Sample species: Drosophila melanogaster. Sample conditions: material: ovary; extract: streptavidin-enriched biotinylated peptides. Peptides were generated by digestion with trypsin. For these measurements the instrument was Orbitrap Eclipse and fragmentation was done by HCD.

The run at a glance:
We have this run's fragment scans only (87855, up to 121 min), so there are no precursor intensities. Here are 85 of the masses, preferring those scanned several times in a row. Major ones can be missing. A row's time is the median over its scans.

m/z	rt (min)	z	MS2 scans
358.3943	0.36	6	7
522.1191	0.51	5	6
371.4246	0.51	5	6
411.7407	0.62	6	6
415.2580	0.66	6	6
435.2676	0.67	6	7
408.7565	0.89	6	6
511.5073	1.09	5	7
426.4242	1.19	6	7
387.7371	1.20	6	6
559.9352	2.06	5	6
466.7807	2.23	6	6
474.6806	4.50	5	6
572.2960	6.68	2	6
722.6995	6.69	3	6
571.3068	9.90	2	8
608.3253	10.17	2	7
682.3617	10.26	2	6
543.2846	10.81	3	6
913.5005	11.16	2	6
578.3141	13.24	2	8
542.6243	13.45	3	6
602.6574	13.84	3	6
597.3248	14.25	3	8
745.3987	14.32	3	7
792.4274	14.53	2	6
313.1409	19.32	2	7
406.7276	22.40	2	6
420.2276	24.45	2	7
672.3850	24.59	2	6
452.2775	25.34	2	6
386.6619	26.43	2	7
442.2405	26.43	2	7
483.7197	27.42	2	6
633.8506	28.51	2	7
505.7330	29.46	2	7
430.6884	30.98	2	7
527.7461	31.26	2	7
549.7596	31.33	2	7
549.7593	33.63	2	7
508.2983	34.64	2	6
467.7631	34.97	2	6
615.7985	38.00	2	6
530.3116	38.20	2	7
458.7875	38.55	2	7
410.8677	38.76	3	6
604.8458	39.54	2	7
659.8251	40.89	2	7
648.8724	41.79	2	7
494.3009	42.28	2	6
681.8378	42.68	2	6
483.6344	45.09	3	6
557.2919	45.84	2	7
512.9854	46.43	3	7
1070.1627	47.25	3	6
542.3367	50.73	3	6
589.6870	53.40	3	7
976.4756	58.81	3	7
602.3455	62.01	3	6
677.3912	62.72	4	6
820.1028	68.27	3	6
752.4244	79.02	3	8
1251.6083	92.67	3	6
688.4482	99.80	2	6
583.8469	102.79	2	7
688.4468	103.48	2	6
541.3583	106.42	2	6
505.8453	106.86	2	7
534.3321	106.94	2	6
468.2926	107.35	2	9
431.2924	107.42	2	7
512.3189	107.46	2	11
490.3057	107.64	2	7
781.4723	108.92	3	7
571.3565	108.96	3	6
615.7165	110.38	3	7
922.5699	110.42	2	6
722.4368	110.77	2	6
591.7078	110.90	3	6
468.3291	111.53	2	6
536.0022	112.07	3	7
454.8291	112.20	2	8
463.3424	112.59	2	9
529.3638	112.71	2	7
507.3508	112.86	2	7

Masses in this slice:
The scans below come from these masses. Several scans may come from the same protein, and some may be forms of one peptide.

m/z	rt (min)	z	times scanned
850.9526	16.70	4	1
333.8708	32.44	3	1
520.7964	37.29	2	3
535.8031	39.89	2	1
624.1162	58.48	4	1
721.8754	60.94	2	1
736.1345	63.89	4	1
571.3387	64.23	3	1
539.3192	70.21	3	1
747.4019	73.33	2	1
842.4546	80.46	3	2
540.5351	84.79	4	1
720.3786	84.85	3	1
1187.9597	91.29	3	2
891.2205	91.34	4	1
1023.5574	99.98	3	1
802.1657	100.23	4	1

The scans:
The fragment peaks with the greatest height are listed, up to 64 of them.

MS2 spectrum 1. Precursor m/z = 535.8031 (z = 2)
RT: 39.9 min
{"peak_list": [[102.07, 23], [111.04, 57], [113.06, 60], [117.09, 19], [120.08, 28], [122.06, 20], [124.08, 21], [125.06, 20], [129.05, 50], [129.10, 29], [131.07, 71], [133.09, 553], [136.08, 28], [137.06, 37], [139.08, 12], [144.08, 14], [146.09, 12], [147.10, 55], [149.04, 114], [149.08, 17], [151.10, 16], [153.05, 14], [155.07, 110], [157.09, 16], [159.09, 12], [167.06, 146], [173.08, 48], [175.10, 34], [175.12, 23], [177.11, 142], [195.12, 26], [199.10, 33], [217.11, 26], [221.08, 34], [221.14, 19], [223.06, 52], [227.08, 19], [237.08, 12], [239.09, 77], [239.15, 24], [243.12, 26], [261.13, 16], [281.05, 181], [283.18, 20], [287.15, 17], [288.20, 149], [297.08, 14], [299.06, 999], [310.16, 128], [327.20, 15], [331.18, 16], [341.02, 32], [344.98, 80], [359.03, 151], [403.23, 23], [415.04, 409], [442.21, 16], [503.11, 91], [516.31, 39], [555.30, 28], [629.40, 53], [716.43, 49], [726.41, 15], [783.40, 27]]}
Assignments: no assignments
Potential peptides: unknown

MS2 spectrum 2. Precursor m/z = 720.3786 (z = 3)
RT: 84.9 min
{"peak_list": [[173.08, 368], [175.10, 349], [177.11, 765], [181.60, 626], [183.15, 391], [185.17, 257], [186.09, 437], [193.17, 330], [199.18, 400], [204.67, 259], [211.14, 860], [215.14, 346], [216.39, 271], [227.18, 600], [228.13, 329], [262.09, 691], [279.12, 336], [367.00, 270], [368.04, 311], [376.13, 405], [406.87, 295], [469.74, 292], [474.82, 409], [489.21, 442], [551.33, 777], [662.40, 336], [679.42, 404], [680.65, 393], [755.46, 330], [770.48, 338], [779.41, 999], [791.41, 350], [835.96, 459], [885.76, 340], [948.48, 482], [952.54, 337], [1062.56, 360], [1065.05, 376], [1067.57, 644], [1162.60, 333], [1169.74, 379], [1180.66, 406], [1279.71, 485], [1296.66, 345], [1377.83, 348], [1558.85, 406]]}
Assignments: 262.09 is b2; 376.13 is b3; 489.21 is b4; 551.33 is y5; 662.40 is y6-NH3; 679.42 is y6; 779.41 is y13(2+); 835.96 is y14(2+); 952.54 is y8; 1067.57 is y9; 1180.66 is y10; 1279.71 is y11
Potential peptides:
1. TC[Carbamidomethyl]NLIFMVLDC[Carbamidomethyl]LKPLGHK: 99%

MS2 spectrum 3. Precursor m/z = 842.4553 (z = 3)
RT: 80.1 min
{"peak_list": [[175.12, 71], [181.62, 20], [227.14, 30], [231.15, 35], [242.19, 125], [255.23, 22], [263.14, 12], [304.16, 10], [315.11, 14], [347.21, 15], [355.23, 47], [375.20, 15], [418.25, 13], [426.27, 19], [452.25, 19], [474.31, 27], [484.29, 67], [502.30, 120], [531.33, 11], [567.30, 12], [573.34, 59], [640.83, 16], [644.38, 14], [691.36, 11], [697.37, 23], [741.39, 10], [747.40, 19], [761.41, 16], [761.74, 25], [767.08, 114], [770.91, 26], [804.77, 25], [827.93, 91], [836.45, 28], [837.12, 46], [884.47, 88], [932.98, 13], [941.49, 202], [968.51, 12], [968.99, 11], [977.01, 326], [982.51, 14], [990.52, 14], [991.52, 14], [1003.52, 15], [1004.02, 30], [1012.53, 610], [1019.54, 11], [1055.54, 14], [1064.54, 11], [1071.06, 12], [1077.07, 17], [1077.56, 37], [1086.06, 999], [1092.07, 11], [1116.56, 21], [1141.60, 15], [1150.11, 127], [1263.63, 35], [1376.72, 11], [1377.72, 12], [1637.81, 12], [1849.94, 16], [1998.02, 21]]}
Assignments: 175.12 is y1; 227.14 is b2; 242.19 is int(LK); 304.16 is y2; 347.21 is int(KFA); 355.23 is b3; 375.20 is y3; 418.25 is int(KFAA); 452.25 is y8(2+); 474.31 is a4; 484.29 is b4-H2O; 502.30 is b4; 567.30 is y10(2+); 573.34 is b5; 640.83 is y11(2+); 644.38 is b6; 697.37 is y12(2+); 741.39 is b7-NH3; 747.40 is y7; 767.08 is y20(3+); 770.91 is y13(2+); 804.77 is y21(3+); 827.93 is y14(2+); 836.45 is prec-H2O(3+); 884.47 is y15(2+); 932.98 is y16-NH3(2+); 941.49 is y16(2+); 977.01 is y17(2+); 1003.52 is y18-H2O(2+); 1004.02 is y18-NH3(2+); 1012.53 is y18(2+); 1019.54 is b18(2+); 1077.56 is y19-NH3(2+); 1086.06 is y19(2+); 1116.56 is y10-NH3; 1141.60 is y20-NH3(2+); 1150.11 is y20(2+); 1263.63 is y11-NH3; 1376.72 is y12-NH3; 1377.72 is y12-NH3 isotope; 1637.81 is y14-NH3
Potential peptides:
1. [Acetyl]-ALKFAANLNFLFTERATSIAER: 99%

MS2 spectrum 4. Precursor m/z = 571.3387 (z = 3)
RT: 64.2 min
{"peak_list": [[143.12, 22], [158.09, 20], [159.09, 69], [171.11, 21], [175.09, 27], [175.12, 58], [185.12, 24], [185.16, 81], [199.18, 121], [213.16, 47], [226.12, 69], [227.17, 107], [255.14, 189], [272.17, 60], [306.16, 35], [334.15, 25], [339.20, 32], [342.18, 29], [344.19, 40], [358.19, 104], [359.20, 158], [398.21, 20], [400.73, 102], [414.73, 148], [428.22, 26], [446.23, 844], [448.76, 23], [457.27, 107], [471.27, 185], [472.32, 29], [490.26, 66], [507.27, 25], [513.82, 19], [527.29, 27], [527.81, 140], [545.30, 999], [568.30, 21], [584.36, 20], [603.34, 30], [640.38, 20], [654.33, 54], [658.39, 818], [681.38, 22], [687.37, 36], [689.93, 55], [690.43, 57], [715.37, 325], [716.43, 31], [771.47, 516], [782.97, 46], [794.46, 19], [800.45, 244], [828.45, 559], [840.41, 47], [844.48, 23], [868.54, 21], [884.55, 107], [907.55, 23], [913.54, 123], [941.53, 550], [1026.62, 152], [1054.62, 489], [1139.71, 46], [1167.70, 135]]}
Assignments: 158.09 is y1-NH3; 159.09 is immonium W; 175.12 is y1; 185.16 is int(LV-CO); 199.18 is int(IL-CO); 213.16 is int(LV); 226.12 is int(PQ); 227.17 is int(IL); 255.14 is y2-NH3; 272.17 is y2; 306.16 is a2; 334.15 is b2; 339.20 is int(PQI); 342.18 is y3-NH3; 358.19 is b5(2+); 359.20 is y3; 414.73 is b6(2+); 428.22 is y4-H2O; 446.23 is y4; 471.27 is b7(2+); 490.26 is b3; 527.29 is y5-H2O; 527.81 is b8(2+); 545.30 is y5; 568.30 is int(WRPQ); 584.36 is b9(2+); 640.38 is y6-H2O; 658.39 is y6; 687.37 is a5; 689.93 is y12(2+); 690.43 is y12(2+) isotope; 715.37 is b5; 771.47 is y7; 782.97 is y13(2+); 800.45 is a6; 828.45 is b6; 884.55 is y8; 913.54 is a7; 941.53 is b7; 1026.62 is a8; 1054.62 is b8; 1139.71 is a9; 1167.70 is b9
Potential peptides:
1. FWRPQILLLVSSPR: 99%

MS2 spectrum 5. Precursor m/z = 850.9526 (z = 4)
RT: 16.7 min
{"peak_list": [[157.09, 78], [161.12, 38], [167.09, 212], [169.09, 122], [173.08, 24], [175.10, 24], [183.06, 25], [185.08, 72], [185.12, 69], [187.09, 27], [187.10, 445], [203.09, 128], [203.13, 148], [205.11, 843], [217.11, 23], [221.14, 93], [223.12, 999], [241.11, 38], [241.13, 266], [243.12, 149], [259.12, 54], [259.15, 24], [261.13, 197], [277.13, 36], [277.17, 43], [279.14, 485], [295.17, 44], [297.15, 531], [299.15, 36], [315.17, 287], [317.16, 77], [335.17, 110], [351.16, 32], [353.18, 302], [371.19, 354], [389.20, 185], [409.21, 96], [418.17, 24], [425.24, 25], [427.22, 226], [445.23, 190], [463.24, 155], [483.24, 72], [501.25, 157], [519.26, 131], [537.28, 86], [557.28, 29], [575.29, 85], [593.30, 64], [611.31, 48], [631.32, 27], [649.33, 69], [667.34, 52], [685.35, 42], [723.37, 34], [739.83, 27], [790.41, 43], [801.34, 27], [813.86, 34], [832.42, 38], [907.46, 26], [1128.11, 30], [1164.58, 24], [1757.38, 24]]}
Assignments: no assignments
Potential peptides: none found

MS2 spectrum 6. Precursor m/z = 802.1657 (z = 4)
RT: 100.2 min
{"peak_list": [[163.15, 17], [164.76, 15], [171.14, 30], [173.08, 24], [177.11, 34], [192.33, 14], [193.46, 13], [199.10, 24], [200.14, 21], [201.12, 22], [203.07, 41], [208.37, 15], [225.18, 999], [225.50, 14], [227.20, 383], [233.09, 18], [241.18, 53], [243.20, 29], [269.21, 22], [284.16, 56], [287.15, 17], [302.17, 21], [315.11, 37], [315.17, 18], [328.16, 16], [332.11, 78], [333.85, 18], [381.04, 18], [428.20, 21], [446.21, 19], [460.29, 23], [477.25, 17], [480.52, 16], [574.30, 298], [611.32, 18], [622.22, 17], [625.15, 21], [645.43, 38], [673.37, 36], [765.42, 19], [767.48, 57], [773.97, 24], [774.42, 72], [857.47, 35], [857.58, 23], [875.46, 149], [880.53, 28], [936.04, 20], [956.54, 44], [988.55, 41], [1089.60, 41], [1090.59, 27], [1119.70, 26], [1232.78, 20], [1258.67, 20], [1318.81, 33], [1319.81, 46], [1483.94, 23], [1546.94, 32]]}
Assignments: 284.16 is b3-H2O; 302.17 is b3; 315.11 is int(PGC[Carbamidomethyl]); 315.17 is int(LSN); 428.20 is int(PGC[Carbamidomethyl]I); 477.25 is y4; 574.30 is y5; 673.37 is y6; 774.42 is y7; 857.47 is b9; 875.46 is y8; 956.54 is b10; 988.55 is y9; 1089.60 is y10
Potential peptides:
1. STLLSNLAGVYSEVAAYEFTTLTTVPGC[Carbamidomethyl]IK: 90%

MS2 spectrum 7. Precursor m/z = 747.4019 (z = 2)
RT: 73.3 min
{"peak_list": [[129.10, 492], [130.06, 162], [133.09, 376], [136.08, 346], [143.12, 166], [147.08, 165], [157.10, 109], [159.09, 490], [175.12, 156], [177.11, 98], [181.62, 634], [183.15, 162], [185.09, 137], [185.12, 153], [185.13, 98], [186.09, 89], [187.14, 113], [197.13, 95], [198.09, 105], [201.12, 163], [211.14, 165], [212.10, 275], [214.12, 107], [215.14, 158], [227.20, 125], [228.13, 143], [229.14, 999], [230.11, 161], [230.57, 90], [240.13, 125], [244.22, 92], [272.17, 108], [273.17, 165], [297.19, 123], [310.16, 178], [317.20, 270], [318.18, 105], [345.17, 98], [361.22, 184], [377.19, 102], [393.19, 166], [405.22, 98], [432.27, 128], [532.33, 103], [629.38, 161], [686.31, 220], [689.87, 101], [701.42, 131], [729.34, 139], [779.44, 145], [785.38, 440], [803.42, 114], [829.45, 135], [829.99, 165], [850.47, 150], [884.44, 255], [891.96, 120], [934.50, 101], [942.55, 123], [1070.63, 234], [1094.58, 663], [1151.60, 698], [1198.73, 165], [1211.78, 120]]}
Assignments: 175.12 is y1; 212.10 is b3-H2O; 230.11 is b3; 686.31 is y5; 785.38 is y6; 884.44 is y7; 1094.58 is y9; 1151.60 is y10
Potential peptides:
1. GATIGPLVVFFGC[Carbamidomethyl]R: 99%

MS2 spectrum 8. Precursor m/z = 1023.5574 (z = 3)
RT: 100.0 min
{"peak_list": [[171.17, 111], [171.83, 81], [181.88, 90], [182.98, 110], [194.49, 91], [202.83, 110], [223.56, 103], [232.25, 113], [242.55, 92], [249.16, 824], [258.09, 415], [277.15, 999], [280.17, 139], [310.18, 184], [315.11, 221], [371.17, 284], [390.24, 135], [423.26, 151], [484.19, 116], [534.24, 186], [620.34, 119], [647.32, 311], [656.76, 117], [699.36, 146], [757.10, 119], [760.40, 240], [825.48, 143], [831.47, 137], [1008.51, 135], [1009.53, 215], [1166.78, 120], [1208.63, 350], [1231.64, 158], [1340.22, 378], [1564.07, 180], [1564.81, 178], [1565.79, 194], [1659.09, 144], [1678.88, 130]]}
Assignments: 249.16 is a2; 258.09 is int(PC[Carbamidomethyl]); 277.15 is b2; 310.18 is y2; 371.17 is int(IPC[Carbamidomethyl]); 390.24 is b3; 423.26 is y3; 534.24 is int(YIPC[Carbamidomethyl]); 647.32 is b5; 760.40 is b6; 1208.63 is y10; 1340.22 is y22(2+); 1564.81 is y13
Potential peptides:
1. IYIPC[Carbamidomethyl]IYLLNKIDQISIEELDVIYK: 90%

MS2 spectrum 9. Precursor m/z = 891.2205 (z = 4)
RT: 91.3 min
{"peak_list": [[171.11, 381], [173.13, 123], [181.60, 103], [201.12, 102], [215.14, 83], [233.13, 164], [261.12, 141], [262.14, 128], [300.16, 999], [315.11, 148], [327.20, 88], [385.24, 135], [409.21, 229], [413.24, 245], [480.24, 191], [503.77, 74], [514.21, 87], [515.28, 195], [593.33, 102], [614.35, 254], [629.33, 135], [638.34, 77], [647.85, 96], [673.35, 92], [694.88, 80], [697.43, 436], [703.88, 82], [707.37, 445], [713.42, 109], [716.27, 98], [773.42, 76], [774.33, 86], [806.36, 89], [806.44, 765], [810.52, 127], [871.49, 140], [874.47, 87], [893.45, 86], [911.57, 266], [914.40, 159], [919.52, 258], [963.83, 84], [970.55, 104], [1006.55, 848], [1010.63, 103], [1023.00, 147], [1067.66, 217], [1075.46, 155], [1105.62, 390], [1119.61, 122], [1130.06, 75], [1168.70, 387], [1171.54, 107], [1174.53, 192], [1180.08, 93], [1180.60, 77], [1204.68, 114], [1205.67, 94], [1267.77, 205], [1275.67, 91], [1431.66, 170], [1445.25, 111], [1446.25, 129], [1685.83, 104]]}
Assignments: 171.11 is b2; 173.13 is int(SL-CO); 201.12 is int(SL); 233.13 is int(PY-CO); 261.12 is int(PY); 262.14 is y2; 300.16 is b3; 327.20 is int(LVN); 385.24 is a4; 409.21 is y3; 413.24 is b4; 480.24 is y4; 514.21 is int(PEGET); 593.33 is y5; 673.35 is b6; 707.37 is y6; 806.44 is y7; 919.52 is y8; 963.83 is y28(3+); 1006.55 is y9; 1105.62 is y10; 1130.06 is b22(2+); 1204.68 is y11; 1445.25 is y28(2+)
Potential peptides:
1. AVEIPYPEGETSDVVSAVKETGVVVSLVNLAFDK: 90%
Probably co-isolated: ILDNHSVNLISSIVTGVTIPLLAQR [z=3] - 697.43 is y6; 810.52 is y7; 893.45 is b8; 911.57 is y8; 1010.63 is y9; 1067.66 is y10; 1119.61 is b10; 1168.70 is y11; 1267.77 is y12

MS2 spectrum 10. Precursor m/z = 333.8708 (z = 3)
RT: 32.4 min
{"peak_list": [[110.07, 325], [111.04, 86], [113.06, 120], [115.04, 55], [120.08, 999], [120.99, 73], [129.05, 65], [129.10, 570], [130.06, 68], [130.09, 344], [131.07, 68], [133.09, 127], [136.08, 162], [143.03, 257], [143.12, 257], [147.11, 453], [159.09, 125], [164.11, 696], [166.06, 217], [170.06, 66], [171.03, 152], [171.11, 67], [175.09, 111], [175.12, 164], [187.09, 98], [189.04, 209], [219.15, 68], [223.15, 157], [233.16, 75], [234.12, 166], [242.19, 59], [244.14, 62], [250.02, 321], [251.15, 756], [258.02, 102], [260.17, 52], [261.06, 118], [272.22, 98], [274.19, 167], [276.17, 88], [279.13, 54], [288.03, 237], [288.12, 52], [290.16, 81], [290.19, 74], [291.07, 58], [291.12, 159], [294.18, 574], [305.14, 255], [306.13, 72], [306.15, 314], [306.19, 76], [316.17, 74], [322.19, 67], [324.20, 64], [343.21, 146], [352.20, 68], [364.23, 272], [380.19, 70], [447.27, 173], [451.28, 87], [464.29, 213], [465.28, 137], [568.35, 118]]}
Assignments: 110.07 is immonium H; 120.08 is immonium F; 129.10 is y1-H2O; 130.09 is y1-NH3; 147.11 is y1; 223.15 is a2; 251.15 is b2; 276.17 is y2-H2O; 294.18 is y2; 352.20 is int(HLT); 364.23 is b3; 447.27 is b4-H2O; 464.29 is y4; 465.28 is b4
Potential peptides:
1. IHLTAGLFK: 99%

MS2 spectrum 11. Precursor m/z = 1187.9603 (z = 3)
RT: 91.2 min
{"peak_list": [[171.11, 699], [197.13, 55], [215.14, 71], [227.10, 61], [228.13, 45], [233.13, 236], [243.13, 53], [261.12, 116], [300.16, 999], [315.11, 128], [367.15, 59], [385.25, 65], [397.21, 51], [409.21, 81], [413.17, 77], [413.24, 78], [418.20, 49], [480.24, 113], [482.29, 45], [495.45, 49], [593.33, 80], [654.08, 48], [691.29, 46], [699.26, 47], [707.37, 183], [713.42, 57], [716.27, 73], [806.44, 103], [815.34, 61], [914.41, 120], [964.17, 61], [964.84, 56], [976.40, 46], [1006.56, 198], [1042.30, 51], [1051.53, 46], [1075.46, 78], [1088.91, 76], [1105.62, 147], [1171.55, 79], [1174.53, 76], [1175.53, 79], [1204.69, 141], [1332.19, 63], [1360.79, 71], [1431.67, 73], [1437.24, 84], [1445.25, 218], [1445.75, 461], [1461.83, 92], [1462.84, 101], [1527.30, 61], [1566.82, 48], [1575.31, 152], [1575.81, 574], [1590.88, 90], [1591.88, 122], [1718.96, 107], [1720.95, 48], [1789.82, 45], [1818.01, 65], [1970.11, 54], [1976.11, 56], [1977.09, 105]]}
The same neutral mass as scan 9, in a different charge state and at about the same time. Recurring here: that scan's y4, y5, y6, y7, y9, y10, y11 and y28(2+).
Assignments: 171.11 is b2; 215.14 is int(EI-CO); 227.10 is int(PE); 228.13 is int(NL); 233.13 is int(PY-CO); 243.13 is int(EI); 261.12 is int(PY); 300.16 is b3; 385.25 is a4; 409.21 is y3; 413.17 is int(PEGE); 413.24 is b4; 480.24 is y4; 593.33 is y5; 707.37 is y6; 806.44 is y7; 1006.56 is y9; 1105.62 is y10; 1204.69 is y11; 1360.79 is y13; 1445.25 is y28(2+); 1445.75 is y28(2+) isotope; 1461.83 is y14; 1462.84 is y14 isotope; 1575.31 is y30(2+); 1590.88 is y15; 1591.88 is y15 isotope; 1718.96 is y16; 1976.11 is y19
Potential peptides:
1. AVEIPYPEGETSDVVSAVKETGVVVSLVNLAFDK: 99%

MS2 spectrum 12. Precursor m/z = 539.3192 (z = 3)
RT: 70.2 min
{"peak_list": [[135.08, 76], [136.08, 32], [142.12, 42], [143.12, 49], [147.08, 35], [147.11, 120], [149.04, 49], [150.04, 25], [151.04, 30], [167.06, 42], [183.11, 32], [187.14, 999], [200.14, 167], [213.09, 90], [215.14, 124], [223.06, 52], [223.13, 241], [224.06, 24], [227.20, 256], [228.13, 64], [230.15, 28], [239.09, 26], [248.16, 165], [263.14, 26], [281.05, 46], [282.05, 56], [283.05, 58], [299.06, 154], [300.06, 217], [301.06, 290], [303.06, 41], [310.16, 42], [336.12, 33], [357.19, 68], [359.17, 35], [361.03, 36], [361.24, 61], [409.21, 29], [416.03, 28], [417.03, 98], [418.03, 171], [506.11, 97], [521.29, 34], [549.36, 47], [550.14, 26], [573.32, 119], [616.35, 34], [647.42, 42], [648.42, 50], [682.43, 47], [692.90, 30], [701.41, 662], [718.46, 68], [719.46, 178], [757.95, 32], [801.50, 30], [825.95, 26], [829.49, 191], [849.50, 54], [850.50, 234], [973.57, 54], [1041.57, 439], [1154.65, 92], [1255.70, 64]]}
Assignments: 147.11 is y1; 187.14 is a2; 215.14 is b2; 230.15 is y2-H2O; 248.16 is y2; 361.24 is y3; 573.32 is y5; 616.35 is y10(2+); 692.90 is y12-NH3(2+); 701.41 is y12(2+); 757.95 is y13(2+); 1255.70 is b11
Potential peptides:
1. TIGLLRELFPDITK: 99%
Probably co-isolated: NLMAVFLLR [z=2] - 228.13 is b2; 359.17 is b3; 647.42 is y5; 718.46 is y6; 849.50 is y7

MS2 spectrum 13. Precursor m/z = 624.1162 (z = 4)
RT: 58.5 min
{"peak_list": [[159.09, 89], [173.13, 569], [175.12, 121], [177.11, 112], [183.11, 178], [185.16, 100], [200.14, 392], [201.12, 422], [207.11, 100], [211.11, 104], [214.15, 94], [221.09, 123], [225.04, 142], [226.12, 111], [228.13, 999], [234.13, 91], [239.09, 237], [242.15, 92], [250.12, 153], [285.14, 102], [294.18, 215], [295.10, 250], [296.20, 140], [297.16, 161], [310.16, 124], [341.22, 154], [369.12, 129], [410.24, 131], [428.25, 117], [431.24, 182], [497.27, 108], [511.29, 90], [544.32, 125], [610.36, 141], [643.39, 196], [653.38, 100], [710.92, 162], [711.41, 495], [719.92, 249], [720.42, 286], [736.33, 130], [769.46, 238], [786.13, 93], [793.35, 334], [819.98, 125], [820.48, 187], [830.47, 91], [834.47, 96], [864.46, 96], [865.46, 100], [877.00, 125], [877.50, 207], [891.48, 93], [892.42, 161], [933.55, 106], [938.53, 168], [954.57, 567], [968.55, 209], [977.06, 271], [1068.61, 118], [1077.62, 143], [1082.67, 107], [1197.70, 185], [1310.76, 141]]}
Assignments: 173.13 is int(IS-CO); 183.11 is int(IS-H2O); 200.14 is a2; 201.12 is int(IS); 211.11 is b2-NH3; 214.15 is int(QI-CO); 228.13 is b2; 242.15 is int(QI); 285.14 is int(HF); 294.18 is y2; 341.22 is b3; 410.24 is b4-H2O; 428.25 is b4; 431.24 is y3; 544.32 is y4; 610.36 is b6-H2O; 643.39 is y5; 710.92 is y12-H2O(2+); 711.41 is y12-NH3(2+); 719.92 is y12(2+); 720.42 is y12(2+) isotope; 769.46 is y13(2+); 819.98 is y14(2+); 820.48 is y14(2+) isotope; 877.00 is y15(2+); 877.50 is y15(2+) isotope; 933.55 is y16(2+); 938.53 is b9-H2O; 954.57 is y8; 968.55 is y17-NH3(2+); 977.06 is y17(2+); 1068.61 is y19-NH3(2+); 1082.67 is y9; 1197.70 is y10
Potential peptides:
1. INISLSLNTVQIDKPTIVLHFK: 99%

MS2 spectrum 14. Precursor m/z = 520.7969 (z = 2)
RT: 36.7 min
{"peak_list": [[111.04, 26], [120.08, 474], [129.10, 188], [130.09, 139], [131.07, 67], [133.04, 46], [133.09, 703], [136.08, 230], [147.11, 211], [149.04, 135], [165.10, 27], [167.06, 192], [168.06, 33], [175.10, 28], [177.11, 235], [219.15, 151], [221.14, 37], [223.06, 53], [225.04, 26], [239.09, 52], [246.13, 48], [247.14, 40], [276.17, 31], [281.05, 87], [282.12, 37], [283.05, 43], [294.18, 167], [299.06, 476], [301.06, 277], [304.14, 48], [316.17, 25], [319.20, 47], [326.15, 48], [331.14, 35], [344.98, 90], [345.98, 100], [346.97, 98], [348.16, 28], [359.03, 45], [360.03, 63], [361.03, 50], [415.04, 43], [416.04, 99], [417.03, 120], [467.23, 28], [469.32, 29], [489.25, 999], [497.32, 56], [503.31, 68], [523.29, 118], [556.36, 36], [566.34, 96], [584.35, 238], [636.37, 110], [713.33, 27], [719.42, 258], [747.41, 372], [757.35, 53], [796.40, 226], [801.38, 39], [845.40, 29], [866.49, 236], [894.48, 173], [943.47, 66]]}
Assignments: 120.08 is immonium F; 129.10 is y1-H2O; 130.09 is y1-NH3; 136.08 is immonium Y; 147.11 is y1; 276.17 is y2-H2O; 294.18 is y2; 469.32 is a5; 497.32 is b5; 556.36 is a6; 566.34 is b6-H2O; 584.35 is b6; 719.42 is a7; 747.41 is b7; 866.49 is a8; 894.48 is b8
Potential peptides:
1. RGGLLSYFK: 99%
Probably co-isolated: VFC[Carbamidomethyl]IGFTAK [z=2] - 247.14 is b2; 319.20 is y3; 523.29 is y5; 636.37 is y6; 796.40 is y7; 943.47 is y8

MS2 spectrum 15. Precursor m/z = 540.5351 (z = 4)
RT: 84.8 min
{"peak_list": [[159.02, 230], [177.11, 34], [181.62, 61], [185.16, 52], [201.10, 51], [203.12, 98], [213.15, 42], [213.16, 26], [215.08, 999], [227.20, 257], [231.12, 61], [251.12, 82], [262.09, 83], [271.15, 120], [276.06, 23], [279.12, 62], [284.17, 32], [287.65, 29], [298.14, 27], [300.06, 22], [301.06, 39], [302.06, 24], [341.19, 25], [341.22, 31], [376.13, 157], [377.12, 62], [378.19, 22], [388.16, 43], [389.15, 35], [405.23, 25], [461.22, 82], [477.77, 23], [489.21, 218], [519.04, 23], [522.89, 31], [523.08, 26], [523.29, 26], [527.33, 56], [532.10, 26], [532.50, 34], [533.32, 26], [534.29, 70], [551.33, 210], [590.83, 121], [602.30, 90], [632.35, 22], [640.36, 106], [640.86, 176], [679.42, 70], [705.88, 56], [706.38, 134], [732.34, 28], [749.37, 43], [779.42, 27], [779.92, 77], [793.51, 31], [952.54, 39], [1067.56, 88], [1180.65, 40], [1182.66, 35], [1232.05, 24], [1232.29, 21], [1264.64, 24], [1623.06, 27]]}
The same neutral mass as scan 2, in a different charge state and at about the same time. Shared peaks include scan 2's b3, b4, y5, y6, y8, y9, y10 and y13(2+).
Assignments: 262.09 is b2; 284.17 is y2; 341.19 is y3; 341.22 is int(NLI); 376.13 is b3; 378.19 is int(FMV); 388.16 is int(C[Carbamidomethyl]NL); 389.15 is int(LDC[Carbamidomethyl]); 405.23 is int(PLGH); 461.22 is a4; 489.21 is b4; 534.29 is y9(2+); 551.33 is y5; 590.83 is y10(2+); 602.30 is b5; 640.36 is y11(2+); 679.42 is y6; 705.88 is y12(2+); 732.34 is b6-NH3; 749.37 is b6; 779.42 is y13(2+); 952.54 is y8; 1067.56 is y9; 1180.65 is y10
Potential peptides:
1. TC[Carbamidomethyl]NLIFMVLDC[Carbamidomethyl]LKPLGHK: 99%

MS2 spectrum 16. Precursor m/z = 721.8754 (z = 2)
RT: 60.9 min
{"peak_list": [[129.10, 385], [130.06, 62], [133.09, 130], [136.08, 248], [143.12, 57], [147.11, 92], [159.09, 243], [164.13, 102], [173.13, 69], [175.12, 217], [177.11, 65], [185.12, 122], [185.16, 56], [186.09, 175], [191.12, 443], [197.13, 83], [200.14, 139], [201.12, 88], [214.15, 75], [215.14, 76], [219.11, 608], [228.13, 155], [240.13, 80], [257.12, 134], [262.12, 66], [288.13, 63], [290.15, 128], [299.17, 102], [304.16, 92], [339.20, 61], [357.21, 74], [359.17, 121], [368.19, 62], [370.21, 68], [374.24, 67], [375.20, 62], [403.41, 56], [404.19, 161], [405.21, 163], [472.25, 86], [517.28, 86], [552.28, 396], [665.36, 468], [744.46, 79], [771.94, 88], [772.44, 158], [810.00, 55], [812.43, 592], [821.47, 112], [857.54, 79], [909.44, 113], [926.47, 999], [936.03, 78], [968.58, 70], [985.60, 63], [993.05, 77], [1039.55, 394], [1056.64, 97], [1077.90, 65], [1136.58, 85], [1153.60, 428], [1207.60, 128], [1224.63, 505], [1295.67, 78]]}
Assignments: 175.12 is y1; 186.09 is int(AN); 191.12 is a2; 200.14 is int(NL-CO); 219.11 is b2; 228.13 is int(NL); 257.12 is int(AAN); 262.12 is int(NF); 290.15 is b3; 299.17 is int(ANL); 304.16 is y2; 370.21 is int(AANL); 375.20 is int(LNF); 404.19 is b4; 405.21 is y3; 517.28 is b5; 552.28 is y4; 665.36 is y5; 812.43 is y6; 909.44 is y7-NH3; 926.47 is y7; 1039.55 is y8; 1136.58 is y9-NH3; 1153.60 is y9; 1207.60 is y10-NH3; 1224.63 is y10; 1295.67 is y11
Potential peptides:
1. FAANLNFLFTER: 99%
Probably co-isolated: VTWAQLSVALNIK [z=2] - 147.11 is y1; 201.12 is b2; 374.24 is y3; 744.46 is y7; 857.54 is y8; 985.60 is y9; 1056.64 is y10

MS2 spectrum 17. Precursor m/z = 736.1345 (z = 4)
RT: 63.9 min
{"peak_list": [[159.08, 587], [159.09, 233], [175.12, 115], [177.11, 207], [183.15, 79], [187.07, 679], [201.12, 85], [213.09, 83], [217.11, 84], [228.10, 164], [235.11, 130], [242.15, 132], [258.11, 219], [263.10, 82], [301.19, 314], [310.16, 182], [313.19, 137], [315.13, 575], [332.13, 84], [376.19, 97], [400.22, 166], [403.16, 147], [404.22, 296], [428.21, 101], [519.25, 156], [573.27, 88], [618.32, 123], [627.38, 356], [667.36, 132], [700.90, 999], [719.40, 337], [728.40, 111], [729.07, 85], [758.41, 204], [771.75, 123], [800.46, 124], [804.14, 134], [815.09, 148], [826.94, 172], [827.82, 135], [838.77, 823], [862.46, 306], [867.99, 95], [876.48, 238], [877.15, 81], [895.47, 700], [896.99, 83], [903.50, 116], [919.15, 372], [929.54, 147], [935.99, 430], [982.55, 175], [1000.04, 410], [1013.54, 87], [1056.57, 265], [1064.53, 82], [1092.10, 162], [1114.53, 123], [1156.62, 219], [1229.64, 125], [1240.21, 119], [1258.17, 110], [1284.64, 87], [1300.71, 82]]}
Assignments: 159.08 is a2; 175.12 is y1; 187.07 is b2; 242.15 is int(AGI); 258.11 is b3; 313.19 is int(AAGI); 315.13 is b4; 332.13 is int(AME); 400.22 is a5; 403.16 is int(AMEA); 404.22 is y4; 428.21 is b5; 519.25 is y5; 618.32 is y6; 700.90 is y13(2+); 728.40 is y20(3+); 758.41 is y14(2+); 815.09 is y22(3+); 826.94 is y15(2+); 838.77 is y23(3+); 862.46 is y16(2+); 876.48 is y24(3+); 895.47 is y25(3+); 919.15 is y26(3+); 929.54 is y9; 935.99 is y17(2+); 1000.04 is y18(2+); 1056.57 is y19(2+); 1092.10 is y20(2+); 1156.62 is y21(2+)
Potential peptides:
1. DAAGIAMEAIKFAHDTRVDVVLVDTAGR: 99%

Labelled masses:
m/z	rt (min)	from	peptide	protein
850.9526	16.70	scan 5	no label	-
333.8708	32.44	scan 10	IHLTAGLFK	Gip
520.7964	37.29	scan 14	RGGLLSYFK	SrpRalpha
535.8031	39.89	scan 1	no label	-
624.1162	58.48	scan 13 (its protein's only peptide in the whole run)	INISLSLNTVQIDKPTIVLHFK	LSm-4 (rests on one peptide)
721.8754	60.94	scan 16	FAANLNFLFTER	Gip
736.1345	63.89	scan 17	DAAGIAMEAIKFAHDTRVDVVLVDTAGR	SrpRalpha
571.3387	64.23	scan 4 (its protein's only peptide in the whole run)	FWRPQILLLVSSPR	Solute carrier family 12 member 9 (Q9VJ75) (rests on one peptide)
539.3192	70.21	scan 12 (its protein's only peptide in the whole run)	TIGLLRELFPDITK	Uncharacterized protein, isoform B (Q9W2Z7) (rests on one peptide)
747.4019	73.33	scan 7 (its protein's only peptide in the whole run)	GATIGPLVVFFGC[Carbamidomethyl]R	NADPH-dependent diflavin oxidoreductase 1 (D0IQG3) (rests on one peptide)
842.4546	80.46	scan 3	[Acetyl]-ALKFAANLNFLFTERATSIAER	Gip
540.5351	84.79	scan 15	TC[Carbamidomethyl]NLIFMVLDC[Carbamidomethyl]LKPLGHK	128up
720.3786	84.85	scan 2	TC[Carbamidomethyl]NLIFMVLDC[Carbamidomethyl]LKPLGHK	128up
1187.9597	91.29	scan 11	AVEIPYPEGETSDVVSAVKETGVVVSLVNLAFDK	Gip
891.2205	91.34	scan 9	AVEIPYPEGETSDVVSAVKETGVVVSLVNLAFDK	Gip
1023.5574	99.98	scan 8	IYIPC[Carbamidomethyl]IYLLNKIDQISIEELDVIYK	128up
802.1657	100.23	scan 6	STLLSNLAGVYSEVAAYEFTTLTTVPGC[Carbamidomethyl]IK	128up

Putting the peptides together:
- Scans 2, 6, 8 and 15: 3 peptides of Guanylate binding protein 128up (128up, P32234). These scans cover residues 78-107, 141-158 and 239-263 of its 368 residues.
- Scans 3, 9, 10, 11 and 16: 4 peptides of Putative hydroxypyruvate isomerase (Gip, P36951). These scans cover residues 2-23, 34-67 and 105-113 of its 264 residues.
- Scans 14 and 17: 2 peptides of Signal recognition particle receptor subunit alpha homolog (SrpRalpha, Q9U5L1). These scans cover residues 294-302 and 474-501 of its 614 residues.